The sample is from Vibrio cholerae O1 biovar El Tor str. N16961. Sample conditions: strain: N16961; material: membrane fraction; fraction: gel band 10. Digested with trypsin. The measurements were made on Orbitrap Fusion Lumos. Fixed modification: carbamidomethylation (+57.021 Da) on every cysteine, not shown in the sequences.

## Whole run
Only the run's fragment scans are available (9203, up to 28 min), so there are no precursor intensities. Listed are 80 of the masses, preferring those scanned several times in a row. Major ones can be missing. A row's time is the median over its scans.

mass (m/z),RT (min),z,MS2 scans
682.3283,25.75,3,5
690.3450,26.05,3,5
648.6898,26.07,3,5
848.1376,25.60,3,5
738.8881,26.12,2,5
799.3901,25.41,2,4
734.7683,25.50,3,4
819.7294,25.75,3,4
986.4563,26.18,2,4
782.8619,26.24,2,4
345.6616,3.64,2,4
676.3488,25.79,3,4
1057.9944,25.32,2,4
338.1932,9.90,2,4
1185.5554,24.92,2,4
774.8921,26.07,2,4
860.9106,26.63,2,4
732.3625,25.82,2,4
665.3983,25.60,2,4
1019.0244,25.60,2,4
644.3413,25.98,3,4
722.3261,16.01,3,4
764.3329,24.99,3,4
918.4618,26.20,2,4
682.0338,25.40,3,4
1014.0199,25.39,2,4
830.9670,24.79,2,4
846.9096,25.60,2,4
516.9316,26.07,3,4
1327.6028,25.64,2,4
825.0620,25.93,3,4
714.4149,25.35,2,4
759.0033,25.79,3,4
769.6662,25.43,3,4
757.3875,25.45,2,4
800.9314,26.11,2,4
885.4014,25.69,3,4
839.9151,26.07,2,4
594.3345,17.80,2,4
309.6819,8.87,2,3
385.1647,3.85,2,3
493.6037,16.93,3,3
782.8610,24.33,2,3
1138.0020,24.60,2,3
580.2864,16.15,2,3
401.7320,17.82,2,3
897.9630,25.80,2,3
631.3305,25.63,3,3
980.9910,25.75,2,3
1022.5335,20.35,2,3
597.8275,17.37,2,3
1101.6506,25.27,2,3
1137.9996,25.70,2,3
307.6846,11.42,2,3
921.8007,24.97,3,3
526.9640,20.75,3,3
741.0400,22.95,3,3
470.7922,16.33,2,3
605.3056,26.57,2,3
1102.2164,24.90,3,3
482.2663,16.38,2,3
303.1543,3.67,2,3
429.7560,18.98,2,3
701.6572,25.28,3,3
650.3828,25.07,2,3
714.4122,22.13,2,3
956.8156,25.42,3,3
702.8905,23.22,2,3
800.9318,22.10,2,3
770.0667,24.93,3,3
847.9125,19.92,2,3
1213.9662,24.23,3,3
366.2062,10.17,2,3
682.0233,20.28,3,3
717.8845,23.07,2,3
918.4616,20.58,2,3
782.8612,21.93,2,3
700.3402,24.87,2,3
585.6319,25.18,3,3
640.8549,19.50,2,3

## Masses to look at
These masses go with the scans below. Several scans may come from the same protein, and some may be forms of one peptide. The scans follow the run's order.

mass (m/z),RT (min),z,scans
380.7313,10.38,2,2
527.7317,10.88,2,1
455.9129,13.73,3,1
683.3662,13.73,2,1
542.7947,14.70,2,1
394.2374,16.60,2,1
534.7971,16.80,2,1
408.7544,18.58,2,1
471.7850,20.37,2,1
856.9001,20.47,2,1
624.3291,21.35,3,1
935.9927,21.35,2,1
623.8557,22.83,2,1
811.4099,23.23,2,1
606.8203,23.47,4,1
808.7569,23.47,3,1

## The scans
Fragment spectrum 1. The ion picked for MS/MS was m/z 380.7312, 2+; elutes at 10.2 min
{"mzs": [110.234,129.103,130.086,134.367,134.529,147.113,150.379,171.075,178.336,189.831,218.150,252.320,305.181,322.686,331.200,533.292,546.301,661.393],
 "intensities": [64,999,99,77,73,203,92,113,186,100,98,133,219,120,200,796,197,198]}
Candidates, best first:
- VKVESAK	high, 95%
From: DNA repair protein (VC_1909, Q9KQT9)
Interpreted peaks: 129.10 (y1-18), 533.29 (y5), 305.18 (y3), 147.11 (y1), 331.20 (y6^2), 661.39 (y6), 322.69 (y6-17^2), 130.09 (y1-17), 218.15 (y2)

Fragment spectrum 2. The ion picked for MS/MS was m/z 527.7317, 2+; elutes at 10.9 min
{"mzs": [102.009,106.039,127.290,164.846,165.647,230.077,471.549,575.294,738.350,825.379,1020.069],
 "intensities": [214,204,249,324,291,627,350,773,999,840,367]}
Candidates, best first:
- NDSYSNQAR	high, 90%
From: DNA repair protein (VC_1909, Q9KQT9)
Interpreted peaks: 738.35 (y6), 825.38 (y7), 575.29 (y5), 230.08 (b2)

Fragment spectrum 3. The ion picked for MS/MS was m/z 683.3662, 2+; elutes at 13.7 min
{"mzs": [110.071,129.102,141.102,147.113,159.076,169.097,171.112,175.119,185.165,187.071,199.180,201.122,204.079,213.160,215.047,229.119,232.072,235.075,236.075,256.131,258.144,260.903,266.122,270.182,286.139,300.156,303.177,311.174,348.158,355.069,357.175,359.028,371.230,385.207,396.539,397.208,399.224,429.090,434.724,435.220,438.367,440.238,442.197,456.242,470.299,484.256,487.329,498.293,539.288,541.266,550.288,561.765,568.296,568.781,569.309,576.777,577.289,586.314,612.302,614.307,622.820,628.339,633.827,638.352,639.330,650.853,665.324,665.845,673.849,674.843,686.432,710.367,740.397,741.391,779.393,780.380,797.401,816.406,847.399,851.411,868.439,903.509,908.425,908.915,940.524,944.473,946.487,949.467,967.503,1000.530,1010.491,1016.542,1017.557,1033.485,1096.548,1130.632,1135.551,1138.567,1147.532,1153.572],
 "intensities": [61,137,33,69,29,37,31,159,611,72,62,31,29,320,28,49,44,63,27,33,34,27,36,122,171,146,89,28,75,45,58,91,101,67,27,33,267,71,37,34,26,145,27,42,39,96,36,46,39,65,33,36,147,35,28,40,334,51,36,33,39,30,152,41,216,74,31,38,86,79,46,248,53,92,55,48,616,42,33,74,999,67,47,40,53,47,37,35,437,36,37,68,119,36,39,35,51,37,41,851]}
Candidates, best first:
- VIGEVASAAQHQR	very high, 99%
From: Methyl-accepting chemotaxis protein (VC_A0658, Q9KLT3)
Interpreted peaks: 868.44 (y8), 1153.57 (y11), 797.40 (y7), 185.17 (a2), 967.50 (y9), 577.29 (y11^2), 213.16 (b2), 399.22 (b4), 710.37 (y6), 639.33 (y5), 286.14 (int GEV), 175.12 (y1), 633.83 (y12^2), 568.30 (y4), 300.16 (int IGE), 440.24 (y3), 270.18 (b3), 371.23 (a4), 484.26 (y9^2), 303.18 (y2), 674.84 (precursor-17^2), 851.41 (y8-17), 187.07 (int GE), 110.07 (immonium H), 357.18 (int GEVA), 779.39 (y7-18), 1135.55 (y11-18), 229.12 (int EV), 780.38 (y7-17), 498.29 (b5), 638.35 (b7-18), 1096.55 (y10), 470.30 (a5), 434.72 (y8^2), 266.12 (int QH), 568.78 (y11-17^2), 258.14 (int VAS), 550.29 (y4-18), 171.11 (int IG), 201.12 (int EV-28), 159.08 (int AS)

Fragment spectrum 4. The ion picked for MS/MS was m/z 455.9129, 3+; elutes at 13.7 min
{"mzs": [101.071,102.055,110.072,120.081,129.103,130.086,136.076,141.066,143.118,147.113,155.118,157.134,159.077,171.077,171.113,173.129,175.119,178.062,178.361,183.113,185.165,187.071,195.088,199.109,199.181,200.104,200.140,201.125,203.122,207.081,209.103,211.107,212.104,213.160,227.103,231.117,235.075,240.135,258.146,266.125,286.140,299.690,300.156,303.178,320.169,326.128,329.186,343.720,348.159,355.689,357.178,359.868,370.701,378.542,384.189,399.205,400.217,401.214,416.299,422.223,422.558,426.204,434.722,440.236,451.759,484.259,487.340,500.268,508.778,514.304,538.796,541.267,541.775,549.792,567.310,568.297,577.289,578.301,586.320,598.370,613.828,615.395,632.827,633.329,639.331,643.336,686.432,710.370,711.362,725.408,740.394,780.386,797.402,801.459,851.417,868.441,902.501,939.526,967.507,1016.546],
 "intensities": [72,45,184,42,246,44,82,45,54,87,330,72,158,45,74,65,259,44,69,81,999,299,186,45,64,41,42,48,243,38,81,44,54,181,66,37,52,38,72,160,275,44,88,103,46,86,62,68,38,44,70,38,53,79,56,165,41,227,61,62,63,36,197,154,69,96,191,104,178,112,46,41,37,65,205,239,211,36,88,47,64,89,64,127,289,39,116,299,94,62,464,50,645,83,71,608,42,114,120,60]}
The same neutral mass as scan 3, in a different charge state and at about the same time. The peaks in common include scan 3's y5, y6, y7, y8, y8^2, y9, y9^2 and y11^2.
Candidates, best first:
- VIGEVASAAQHQR	very high, 99%
From: Methyl-accepting chemotaxis protein (VC_A0658, Q9KLT3)
Interpreted peaks: 185.17 (a2), 797.40 (y7), 868.44 (y8), 187.07 (int GE), 710.37 (y6), 639.33 (y5), 286.14 (int GEV), 175.12 (y1), 568.30 (y4), 577.29 (y11^2), 434.72 (y8^2), 110.07 (immonium H), 213.16 (b2), 399.21 (y7^2), 266.13 (int QH), 159.08 (int AS), 440.24 (y3), 967.51 (y9), 303.18 (y2), 484.26 (y9^2), 300.16 (int IGE), 171.11 (int IG), 101.07 (immonium Q), 258.15 (int VAS), 851.42 (y8-17), 357.18 (int GEVA), 422.22 (y3-18), 143.12 (int IG-28), 320.17 (y5^2), 102.06 (immonium E), 141.07 (int AS-18), 355.69 (y6^2), 200.10 (int AQ), 240.14 (int VAS-18)

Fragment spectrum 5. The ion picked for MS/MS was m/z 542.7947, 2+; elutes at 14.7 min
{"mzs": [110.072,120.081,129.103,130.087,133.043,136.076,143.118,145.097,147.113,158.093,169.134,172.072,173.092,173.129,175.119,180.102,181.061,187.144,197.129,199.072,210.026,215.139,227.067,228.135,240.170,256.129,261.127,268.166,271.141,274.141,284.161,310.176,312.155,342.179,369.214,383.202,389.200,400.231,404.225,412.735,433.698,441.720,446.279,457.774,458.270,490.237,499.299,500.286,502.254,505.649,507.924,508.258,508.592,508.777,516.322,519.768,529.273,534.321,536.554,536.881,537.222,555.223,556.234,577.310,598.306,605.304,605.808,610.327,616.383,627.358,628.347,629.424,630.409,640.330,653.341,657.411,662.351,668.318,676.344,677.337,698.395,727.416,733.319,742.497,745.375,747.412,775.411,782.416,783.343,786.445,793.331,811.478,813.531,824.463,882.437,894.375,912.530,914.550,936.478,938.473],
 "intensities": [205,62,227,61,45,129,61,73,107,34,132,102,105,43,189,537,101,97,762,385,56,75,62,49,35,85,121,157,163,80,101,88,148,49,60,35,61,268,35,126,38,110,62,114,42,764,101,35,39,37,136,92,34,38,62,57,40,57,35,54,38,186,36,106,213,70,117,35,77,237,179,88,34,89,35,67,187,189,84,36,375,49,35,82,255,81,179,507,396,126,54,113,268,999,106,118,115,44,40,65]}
Candidates, best first:
- LM(ox)PVVEQPR	very high, 99%
From: Serine endoprotease DegS (VC_0565, Q9KUF6)
Interpreted peaks: 824.46 (y7), 197.13 (b2-64), 400.23 (y3), 175.12 (y1), 628.35 (y5), 412.74 (y7^2), 261.13 (b2), 727.42 (y6), 529.27 (y4), 383.20 (y3-17), 404.23 (y7-17^2), 610.33 (y5-18), 158.09 (y1-17)

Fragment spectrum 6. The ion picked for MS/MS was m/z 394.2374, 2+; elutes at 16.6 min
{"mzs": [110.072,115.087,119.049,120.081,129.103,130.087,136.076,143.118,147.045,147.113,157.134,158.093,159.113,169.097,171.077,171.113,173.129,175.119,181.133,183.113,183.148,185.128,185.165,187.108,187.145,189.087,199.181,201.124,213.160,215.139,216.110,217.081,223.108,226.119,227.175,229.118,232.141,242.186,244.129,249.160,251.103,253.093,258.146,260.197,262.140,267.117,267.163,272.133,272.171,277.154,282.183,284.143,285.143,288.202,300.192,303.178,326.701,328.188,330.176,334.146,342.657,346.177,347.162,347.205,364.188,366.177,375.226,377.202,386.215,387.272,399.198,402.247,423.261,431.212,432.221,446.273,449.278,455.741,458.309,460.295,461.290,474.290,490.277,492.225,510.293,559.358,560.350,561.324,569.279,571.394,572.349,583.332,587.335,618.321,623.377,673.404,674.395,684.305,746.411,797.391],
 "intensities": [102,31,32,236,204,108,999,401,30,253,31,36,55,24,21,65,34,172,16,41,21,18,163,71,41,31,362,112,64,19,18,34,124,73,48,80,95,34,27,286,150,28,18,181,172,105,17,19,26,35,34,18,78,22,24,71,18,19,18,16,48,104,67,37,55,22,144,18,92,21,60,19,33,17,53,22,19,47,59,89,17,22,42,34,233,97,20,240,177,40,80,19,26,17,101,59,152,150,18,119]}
Candidates, best first:
- TDIAVLR	moderate, 65%
From: Serine endoprotease DegS (VC_0565, Q9KUF6), if the peptide is right
Interpreted peaks: 175.12 (y1), 458.31 (y4), 571.39 (y5), 158.09 (y1-17), 217.08 (b2), 189.09 (a2), 288.20 (y2), 387.27 (y3)

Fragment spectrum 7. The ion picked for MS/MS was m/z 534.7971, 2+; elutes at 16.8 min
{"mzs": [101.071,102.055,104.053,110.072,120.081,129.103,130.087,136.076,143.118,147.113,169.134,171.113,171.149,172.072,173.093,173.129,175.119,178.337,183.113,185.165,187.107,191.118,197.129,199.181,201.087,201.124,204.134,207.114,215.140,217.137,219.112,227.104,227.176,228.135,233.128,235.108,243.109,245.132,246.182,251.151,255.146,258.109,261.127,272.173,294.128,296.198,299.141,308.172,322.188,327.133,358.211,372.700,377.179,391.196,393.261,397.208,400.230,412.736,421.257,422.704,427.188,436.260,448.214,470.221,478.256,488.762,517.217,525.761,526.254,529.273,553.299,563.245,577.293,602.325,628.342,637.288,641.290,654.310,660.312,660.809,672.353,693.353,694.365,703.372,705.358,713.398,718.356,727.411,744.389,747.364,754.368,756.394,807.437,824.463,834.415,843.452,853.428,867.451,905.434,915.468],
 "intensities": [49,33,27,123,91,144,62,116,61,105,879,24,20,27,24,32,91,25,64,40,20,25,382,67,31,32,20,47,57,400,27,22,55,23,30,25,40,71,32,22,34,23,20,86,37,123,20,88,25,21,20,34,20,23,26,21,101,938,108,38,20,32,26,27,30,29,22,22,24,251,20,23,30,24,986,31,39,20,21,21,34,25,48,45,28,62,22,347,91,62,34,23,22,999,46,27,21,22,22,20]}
Against scan 5, the neutral mass is about 16.00 Da lighter. Shared peaks include scan 5's y1, y3, y4, y5, y6, y7 and y7^2. Shifted by that mass: scan 5's b2 to 245.13.
Candidates, best first:
- LMPVVEQPR	very high, 99%
From: Serine endoprotease DegS (VC_0565, Q9KUF6)
Interpreted peaks: 824.46 (y7), 628.34 (y5), 412.74 (y7^2), 169.13 (int PV-28), 217.14 (a2), 197.13 (int PV), 727.41 (y6), 529.27 (y4), 296.20 (int PVV), 400.23 (y3), 175.12 (y1), 272.17 (y2), 245.13 (b2), 101.07 (immonium Q), 255.15 (y2-17), 102.06 (immonium E), 478.26 (y8^2), 104.05 (immonium M), 258.11 (int EQ), 807.44 (y7-17), 553.30 (int PVVEQ)

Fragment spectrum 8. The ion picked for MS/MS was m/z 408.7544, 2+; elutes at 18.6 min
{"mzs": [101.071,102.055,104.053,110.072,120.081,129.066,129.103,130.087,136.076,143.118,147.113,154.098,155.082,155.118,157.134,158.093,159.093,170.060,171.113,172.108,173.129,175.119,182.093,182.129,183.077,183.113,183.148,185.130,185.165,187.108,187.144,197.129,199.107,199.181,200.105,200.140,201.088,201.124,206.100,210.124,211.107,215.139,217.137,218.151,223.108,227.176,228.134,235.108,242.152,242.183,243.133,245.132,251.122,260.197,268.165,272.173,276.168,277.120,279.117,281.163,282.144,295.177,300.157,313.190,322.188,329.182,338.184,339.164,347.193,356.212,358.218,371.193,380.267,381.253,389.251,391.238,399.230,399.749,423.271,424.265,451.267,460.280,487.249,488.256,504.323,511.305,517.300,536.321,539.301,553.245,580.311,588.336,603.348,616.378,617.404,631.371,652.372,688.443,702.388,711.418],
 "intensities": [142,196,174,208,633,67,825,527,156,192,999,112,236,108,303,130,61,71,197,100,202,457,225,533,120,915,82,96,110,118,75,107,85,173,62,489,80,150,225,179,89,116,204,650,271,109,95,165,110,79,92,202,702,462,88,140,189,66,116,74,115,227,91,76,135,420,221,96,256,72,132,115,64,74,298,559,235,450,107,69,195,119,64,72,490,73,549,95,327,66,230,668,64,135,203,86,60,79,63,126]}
Candidates, best first:
- QAIIMLK	very high, 99%
From: DNA repair protein (VC_1909, Q9KQT9)
Interpreted peaks: 147.11 (y1), 129.10 (y1-18), 391.24 (y3), 130.09 (y1-17), 504.32 (y4), 260.20 (y2), 399.75 (precursor-18^2), 539.30 (b5-18), 295.18 (b3-18), 182.09 (b2-18), 617.40 (y5), 104.05 (immonium M), 101.07 (a1), 358.22 (int IIM), 183.08 (b2-17), 172.11 (a2), 688.44 (y6), 313.19 (b3), 200.11 (b2)

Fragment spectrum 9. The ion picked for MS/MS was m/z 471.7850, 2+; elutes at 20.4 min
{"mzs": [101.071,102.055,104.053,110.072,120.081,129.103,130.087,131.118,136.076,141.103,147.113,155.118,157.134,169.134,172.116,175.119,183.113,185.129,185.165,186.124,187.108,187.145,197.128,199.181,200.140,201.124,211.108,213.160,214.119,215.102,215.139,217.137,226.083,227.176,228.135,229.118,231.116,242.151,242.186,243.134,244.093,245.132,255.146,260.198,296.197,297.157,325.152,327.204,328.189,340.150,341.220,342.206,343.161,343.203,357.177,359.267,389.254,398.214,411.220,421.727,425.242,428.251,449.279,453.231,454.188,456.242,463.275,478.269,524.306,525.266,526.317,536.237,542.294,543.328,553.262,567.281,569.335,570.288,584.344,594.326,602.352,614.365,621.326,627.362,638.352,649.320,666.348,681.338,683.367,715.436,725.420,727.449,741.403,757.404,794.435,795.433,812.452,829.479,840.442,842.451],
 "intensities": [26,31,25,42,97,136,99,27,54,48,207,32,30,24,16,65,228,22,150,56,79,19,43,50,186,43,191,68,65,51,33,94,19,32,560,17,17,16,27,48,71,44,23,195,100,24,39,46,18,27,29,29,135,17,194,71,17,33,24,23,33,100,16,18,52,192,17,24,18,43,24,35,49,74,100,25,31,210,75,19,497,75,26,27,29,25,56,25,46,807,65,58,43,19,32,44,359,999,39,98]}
Candidates, best first:
- INIENVIK	very high, 99%
From: DNA repair protein (VC_1909, Q9KQT9)
Interpreted peaks: 829.48 (y7), 715.44 (y6), 228.14 (b2), 602.35 (y5), 812.45 (y7-17), 147.11 (y1), 260.20 (y2), 357.18 (int NIE), 211.11 (b2-17), 200.14 (a2), 185.17 (int VI-28), 129.10 (y1-18), 343.16 (int ENV), 130.09 (y1-17), 584.34 (y5-18), 359.27 (y3), 244.09 (int EN), 213.16 (int VI), 214.12 (int NV), 666.35 (b6-17), 186.12 (int NV-28), 243.13 (int IE), 327.20 (int NVI), 683.37 (b6), 325.15 (int ENV-18), 215.14 (int IE-28), 102.06 (immonium E), 341.22 (b3), 242.19 (y2-18), 567.28 (b5-17), 226.08 (int EN-18), 453.23 (b4-17), 463.28 (precursor-17^2)
Further peaks fit a co-eluting peptide: DVLAGLTPR, charge 2, m/z 471.28; its peaks: 175.12 (y1), 215.10 (b2), 328.19 (b3), 543.33 (y5), 614.37 (y6), 727.45 (y7)

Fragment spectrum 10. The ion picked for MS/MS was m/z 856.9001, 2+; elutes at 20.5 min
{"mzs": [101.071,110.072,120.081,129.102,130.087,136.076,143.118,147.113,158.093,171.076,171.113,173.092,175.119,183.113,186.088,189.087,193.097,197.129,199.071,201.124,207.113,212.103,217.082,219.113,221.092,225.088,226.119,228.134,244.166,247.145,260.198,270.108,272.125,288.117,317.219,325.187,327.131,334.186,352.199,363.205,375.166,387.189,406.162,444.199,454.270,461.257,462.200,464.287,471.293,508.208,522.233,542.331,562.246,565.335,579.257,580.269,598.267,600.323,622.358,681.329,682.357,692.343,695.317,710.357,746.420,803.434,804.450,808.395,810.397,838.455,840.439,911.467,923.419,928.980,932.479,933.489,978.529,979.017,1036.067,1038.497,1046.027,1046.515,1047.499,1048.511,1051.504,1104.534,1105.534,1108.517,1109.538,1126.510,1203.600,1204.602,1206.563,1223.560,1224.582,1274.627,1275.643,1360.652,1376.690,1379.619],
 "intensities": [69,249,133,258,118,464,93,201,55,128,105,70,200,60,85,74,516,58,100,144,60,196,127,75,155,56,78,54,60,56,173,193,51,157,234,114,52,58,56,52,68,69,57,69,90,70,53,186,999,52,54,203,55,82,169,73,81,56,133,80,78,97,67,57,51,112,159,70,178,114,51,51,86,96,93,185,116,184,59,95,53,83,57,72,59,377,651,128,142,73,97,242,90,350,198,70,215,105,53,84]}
Candidates, best first:
- GYIGVDGQDINSMTSR	high, 90%
From: Serine endoprotease DegS (VC_0565, Q9KUF6)
Interpreted peaks: 193.10 (a2), 136.08 (immonium Y), 175.12 (y1), 221.09 (b2), 1108.52 (y10), 923.42 (y8), 1379.62 (y13), 808.40 (y7), 101.07 (immonium Q), 695.32 (y6), 1051.50 (y9), 158.09 (y1-17), 363.21 (y3)
Further peaks fit a co-eluting peptide: GYNTAVGDEGGFAPNLK, charge 2, m/z 855.41; its peaks: 147.11 (y1), 260.20 (y2), 471.29 (y4), 542.33 (y5), 746.42 (y7), 932.48 (y9), 1104.53 (y11), 1203.60 (y12)

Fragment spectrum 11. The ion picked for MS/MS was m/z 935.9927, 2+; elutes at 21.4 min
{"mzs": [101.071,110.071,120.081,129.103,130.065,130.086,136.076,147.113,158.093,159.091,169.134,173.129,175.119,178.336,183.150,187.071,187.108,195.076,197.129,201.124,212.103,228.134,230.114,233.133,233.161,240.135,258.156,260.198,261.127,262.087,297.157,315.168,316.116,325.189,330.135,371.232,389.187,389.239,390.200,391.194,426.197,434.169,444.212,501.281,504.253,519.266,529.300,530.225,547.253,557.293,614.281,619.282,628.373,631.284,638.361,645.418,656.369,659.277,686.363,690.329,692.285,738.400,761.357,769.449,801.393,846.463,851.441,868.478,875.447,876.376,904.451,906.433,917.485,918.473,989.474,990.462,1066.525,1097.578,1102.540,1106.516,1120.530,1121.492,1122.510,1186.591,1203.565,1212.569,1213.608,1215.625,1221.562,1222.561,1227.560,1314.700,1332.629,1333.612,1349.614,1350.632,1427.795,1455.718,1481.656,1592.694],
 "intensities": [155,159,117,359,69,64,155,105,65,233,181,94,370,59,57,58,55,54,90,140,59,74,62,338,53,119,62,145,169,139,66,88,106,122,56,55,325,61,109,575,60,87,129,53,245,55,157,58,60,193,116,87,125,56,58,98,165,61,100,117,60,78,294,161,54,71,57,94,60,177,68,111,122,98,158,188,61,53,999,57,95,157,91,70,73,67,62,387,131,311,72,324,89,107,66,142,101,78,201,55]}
Candidates, best first:
- KGEEIVLPVTIGEDTRD	very high, 99%
From: Serine endoprotease DegS (VC_0565, Q9KUF6)
Interpreted peaks: 1102.54 (y10), 391.19 (y3), 1215.63 (y11), 1314.70 (y12), 557.29 (b5), 656.37 (b6), 769.45 (b7), 529.30 (a5), 444.21 (b4), 628.37 (a6), 906.43 (y8), 316.12 (int GEE), 1427.80 (y13), 315.17 (b3), 297.16 (b3-18), 426.20 (b4-18), 692.29 (y6), 638.36 (b6-18), 371.23 (int VTIG)

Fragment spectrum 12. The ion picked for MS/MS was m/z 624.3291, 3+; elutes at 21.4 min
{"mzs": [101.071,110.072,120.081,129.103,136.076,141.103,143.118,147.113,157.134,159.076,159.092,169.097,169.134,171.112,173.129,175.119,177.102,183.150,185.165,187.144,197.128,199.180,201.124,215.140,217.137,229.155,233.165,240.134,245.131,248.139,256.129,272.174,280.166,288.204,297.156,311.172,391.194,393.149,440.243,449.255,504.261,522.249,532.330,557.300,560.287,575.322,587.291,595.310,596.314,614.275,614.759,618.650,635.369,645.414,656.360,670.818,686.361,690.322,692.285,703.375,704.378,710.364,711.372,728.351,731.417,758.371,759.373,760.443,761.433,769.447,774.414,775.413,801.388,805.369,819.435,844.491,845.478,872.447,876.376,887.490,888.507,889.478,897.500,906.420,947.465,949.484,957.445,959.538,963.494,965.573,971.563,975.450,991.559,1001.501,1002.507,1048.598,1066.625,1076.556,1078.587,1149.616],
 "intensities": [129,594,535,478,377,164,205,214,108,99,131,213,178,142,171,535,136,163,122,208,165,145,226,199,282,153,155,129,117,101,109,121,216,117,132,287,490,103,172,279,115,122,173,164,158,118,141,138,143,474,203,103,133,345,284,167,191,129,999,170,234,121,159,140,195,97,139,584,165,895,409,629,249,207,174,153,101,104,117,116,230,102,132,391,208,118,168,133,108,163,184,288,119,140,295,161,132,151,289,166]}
The same neutral mass as scan 11, in a different charge state and at about the same time. Shared peaks include scan 11's b5, b6, b7, y3, y6 and y8.
Candidates, best first:
- KGEEIVLPVTIGEDTRD	high, 90%
From: Serine endoprotease DegS (VC_0565, Q9KUF6)
Interpreted peaks: 692.29 (y6), 769.45 (b7), 391.19 (y3), 906.42 (y8), 656.36 (b6), 169.10 (b2-17), 805.37 (y7), 557.30 (b5), 965.57 (b9), 1048.60 (b10-18), 297.16 (b3-18), 1066.63 (b10), 618.65 (precursor-17^3)

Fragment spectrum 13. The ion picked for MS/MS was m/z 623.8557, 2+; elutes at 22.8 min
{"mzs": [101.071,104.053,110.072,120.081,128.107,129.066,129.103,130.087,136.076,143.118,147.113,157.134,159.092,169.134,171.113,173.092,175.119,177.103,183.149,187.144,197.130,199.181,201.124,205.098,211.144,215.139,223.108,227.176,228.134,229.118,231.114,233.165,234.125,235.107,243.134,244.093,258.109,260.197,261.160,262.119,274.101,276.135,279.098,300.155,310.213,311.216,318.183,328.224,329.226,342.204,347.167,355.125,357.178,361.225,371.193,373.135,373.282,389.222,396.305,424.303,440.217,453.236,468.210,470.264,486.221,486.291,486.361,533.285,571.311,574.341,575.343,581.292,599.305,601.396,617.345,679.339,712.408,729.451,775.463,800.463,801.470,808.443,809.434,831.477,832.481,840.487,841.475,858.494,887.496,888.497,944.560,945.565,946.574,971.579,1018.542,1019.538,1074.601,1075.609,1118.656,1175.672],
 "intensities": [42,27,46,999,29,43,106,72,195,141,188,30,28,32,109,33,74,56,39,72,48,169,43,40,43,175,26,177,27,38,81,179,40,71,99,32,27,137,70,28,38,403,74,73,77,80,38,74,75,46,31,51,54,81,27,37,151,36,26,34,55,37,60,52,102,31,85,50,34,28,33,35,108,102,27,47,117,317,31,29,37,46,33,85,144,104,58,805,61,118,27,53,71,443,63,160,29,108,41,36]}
Candidates, best first:
- AGFLEQDILLK	very high, 99%
From: Serine endoprotease DegS (VC_0565, Q9KUF6)
Interpreted peaks: 120.08 (immonium F), 858.49 (y7), 971.58 (y8), 276.14 (b3), 729.45 (y6), 147.11 (y1), 233.17 (int FL-28), 227.18 (int IL), 215.14 (int LE-28), 199.18 (int IL-28), 373.28 (y3), 260.20 (y2), 129.10 (y1-18), 840.49 (y7-18), 601.40 (y5), 486.22 (int LEQD), 243.13 (int LE), 486.36 (y4), 361.23 (a4), 130.09 (y1-17), 261.16 (int FL), 841.48 (y7-17), 177.10 (int GF-28), 357.18 (int QDI), 470.26 (int QDIL), 355.13 (int EQD-18), 342.20 (int DIL), 129.07 (b2), 201.12 (int DI-28), 101.07 (a2), 1118.66 (y9), 205.10 (int GF), 318.18 (int GFL), 229.12 (int DI), 373.14 (int EQD), 389.22 (b4), 1175.67 (y10), 244.09 (int QD), 486.29 (y8^2), 258.11 (int EQ), 371.19 (int LEQ)

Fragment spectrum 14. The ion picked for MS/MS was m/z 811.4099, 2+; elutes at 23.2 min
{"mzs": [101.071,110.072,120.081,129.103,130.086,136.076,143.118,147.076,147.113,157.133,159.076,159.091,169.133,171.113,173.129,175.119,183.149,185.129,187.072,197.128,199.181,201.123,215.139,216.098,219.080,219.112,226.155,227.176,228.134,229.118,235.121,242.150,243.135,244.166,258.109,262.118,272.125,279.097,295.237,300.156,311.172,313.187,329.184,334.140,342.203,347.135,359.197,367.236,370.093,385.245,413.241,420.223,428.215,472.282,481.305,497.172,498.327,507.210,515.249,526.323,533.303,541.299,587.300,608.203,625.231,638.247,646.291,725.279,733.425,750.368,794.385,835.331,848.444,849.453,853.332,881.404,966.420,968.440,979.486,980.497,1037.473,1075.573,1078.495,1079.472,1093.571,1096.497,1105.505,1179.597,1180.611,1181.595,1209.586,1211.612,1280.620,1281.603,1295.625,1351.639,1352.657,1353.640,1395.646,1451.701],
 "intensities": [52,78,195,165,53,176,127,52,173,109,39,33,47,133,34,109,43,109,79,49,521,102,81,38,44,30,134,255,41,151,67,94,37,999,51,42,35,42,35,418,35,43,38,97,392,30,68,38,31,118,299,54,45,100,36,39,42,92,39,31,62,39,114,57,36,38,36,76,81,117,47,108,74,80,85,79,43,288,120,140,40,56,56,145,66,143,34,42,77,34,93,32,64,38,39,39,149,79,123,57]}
Candidates, best first:
- ILDALQSMYDLDPK	very high, 99%
From: DNA repair protein (VC_1909, Q9KQT9)
Interpreted peaks: 244.17 (y2), 199.18 (a2), 300.16 (int LDA), 342.20 (b3), 413.24 (b4), 968.44 (y8), 227.18 (b2), 136.08 (immonium Y), 147.11 (y1), 129.10 (y1-18), 229.12 (int LD), 1079.47 (y9-17), 1096.50 (y9), 226.16 (y2-18), 1395.65 (y12), 385.25 (a4), 750.37 (y6), 587.30 (y5), 185.13 (int AL), 157.13 (int AL-28), 201.12 (int LD-28), 472.28 (y4), 242.15 (int LQ), 1209.59 (y10), 507.21 (int YDLD), 881.40 (y7), 187.07 (int DA), 359.20 (y3), 1280.62 (y11), 1078.50 (y9-18), 130.09 (y1-17), 101.07 (immonium Q), 428.22 (int DALQ), 219.08 (int SM), 313.19 (int ALQ), 498.33 (a5), 279.10 (int YD), 497.17 (int SMYD), 159.08 (int DA-28), 216.10 (int QS), 329.18 (int LQS), 311.17 (int LQS-18), 526.32 (b5)

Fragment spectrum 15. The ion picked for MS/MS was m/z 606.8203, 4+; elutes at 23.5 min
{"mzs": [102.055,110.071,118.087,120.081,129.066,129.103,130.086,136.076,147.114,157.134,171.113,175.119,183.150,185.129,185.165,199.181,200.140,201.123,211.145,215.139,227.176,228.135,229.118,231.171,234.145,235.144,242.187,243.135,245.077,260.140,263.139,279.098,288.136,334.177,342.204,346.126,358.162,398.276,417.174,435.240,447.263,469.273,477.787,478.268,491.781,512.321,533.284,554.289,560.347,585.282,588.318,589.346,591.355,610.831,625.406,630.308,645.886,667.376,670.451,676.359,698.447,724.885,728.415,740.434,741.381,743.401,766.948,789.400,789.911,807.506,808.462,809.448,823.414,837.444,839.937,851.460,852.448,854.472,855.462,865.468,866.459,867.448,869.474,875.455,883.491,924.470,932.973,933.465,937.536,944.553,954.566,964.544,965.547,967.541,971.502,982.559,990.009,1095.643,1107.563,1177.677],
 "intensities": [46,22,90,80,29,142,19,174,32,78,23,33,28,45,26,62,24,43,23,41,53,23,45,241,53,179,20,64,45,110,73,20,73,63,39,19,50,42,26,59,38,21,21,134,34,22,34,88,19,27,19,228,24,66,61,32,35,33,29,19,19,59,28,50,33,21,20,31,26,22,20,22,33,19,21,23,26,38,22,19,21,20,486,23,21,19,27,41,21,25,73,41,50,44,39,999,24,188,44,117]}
Candidates, best first:
- YVAIIDATEDLIGNAHHLPFSK	very high, 99%
From: DNA repair protein (VC_1909, Q9KQT9)
Interpreted peaks: 235.14 (a2), 136.08 (immonium Y), 129.10 (y1-18), 478.27 (y4), 554.29 (y10^2), 120.08 (immonium F), 263.14 (b2), 610.83 (y11^2), 334.18 (b3), 724.89 (y13^2), 234.15 (y2), 358.16 (int EDL), 102.06 (immonium E), 1107.56 (y10), 342.20 (int IID), 447.26 (b4), 667.38 (y12^2), 147.11 (y1), 789.40 (y14^2), 728.42 (y6), 932.97 (y17^2), 591.36 (y5), 875.46 (y16^2), 110.07 (immonium H), 839.94 (y15^2), 866.46 (y16-18^2), 346.13 (int TED), 865.47 (y7), 130.09 (y1-17), 560.35 (b5)

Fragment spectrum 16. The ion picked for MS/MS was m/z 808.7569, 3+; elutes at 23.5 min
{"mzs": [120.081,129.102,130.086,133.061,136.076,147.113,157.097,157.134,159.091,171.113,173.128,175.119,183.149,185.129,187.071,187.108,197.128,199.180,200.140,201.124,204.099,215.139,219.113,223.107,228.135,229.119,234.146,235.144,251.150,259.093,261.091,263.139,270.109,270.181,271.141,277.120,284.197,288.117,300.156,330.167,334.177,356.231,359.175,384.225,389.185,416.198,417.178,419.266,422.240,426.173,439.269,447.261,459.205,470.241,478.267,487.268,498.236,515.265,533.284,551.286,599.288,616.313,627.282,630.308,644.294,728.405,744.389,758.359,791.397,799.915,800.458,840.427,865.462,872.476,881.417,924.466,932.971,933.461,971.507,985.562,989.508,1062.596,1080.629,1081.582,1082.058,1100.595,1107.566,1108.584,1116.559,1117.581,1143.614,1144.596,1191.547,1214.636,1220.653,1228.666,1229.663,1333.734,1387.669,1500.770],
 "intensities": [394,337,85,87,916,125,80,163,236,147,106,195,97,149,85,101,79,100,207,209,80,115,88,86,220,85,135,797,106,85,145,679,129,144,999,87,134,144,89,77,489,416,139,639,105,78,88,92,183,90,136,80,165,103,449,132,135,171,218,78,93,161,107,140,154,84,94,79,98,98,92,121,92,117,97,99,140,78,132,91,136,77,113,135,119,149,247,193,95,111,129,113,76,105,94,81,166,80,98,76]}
The same neutral mass as scan 15, in a different charge state and at about the same time. The peaks in common include that scan's b4, y1, y2, y4, y6, y7, y10 and y17^2.
Candidates, best first:
- YVAIIDATEDLIGNAHHLPFSK	very high, 99%
From: DNA repair protein (VC_1909, Q9KQT9)
Interpreted peaks: 136.08 (immonium Y), 235.14 (a2), 263.14 (b2), 334.18 (b3), 478.27 (y4), 120.08 (immonium F), 129.10 (y1-18), 1107.57 (y10), 288.12 (int DAT), 932.97 (y17^2), 989.51 (y18^2), 234.15 (y2), 1081.58 (y20^2), 284.20 (int VAI), 270.11 (int DAT-18), 147.11 (y1), 840.43 (b16-17^2), 924.47 (y17-17^2), 1220.65 (y11), 865.46 (y7), 419.27 (a4), 300.16 (int IDA), 130.09 (y1-17), 728.41 (y6), 447.26 (b4), 1333.73 (y12)

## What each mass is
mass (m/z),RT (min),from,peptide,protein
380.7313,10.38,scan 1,VKVESAK,DNA repair protein (Q9KQT9)
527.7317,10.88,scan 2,NDSYSNQAR,DNA repair protein (Q9KQT9)
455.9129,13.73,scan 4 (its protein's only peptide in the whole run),VIGEVASAAQHQR,Methyl-accepting chemotaxis protein (Q9KLT3) (rests on one peptide)
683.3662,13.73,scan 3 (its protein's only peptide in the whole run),VIGEVASAAQHQR,Methyl-accepting chemotaxis protein (Q9KLT3) (rests on one peptide)
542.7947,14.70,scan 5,LM(ox)PVVEQPR,Serine endoprotease DegS (Q9KUF6)
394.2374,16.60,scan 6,TDIAVLR (uncertain),"Serine endoprotease DegS (Q9KUF6), if the peptide is right"
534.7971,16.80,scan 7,LMPVVEQPR,Serine endoprotease DegS (Q9KUF6)
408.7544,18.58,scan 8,QAIIMLK,DNA repair protein (Q9KQT9)
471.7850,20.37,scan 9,INIENVIK,DNA repair protein (Q9KQT9)
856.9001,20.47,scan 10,GYIGVDGQDINSMTSR,Serine endoprotease DegS (Q9KUF6)
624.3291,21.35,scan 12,KGEEIVLPVTIGEDTRD,Serine endoprotease DegS (Q9KUF6)
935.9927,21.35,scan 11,KGEEIVLPVTIGEDTRD,Serine endoprotease DegS (Q9KUF6)
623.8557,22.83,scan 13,AGFLEQDILLK,Serine endoprotease DegS (Q9KUF6)
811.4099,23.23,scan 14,ILDALQSMYDLDPK,DNA repair protein (Q9KQT9)
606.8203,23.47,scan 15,YVAIIDATEDLIGNAHHLPFSK,DNA repair protein (Q9KQT9)
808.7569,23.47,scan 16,YVAIIDATEDLIGNAHHLPFSK,DNA repair protein (Q9KQT9)

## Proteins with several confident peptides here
- Scans 1, 2, 8, 9, 14, 15 and 16: 6 peptides of DNA repair protein (VC_1909, Q9KQT9). These scans cover residues 36-42, 49-70, 80-93, 131-137, 174-181 and 210-218 of its 262 residues.
- Scans 5, 7, 10, 11, 12 and 13: 4 peptides of Serine endoprotease DegS (VC_0565, Q9KUF6). These scans cover residues 30-38, 255-270, 294-304 and 336-352 of its 352 residues. Scan 6 may belong here too.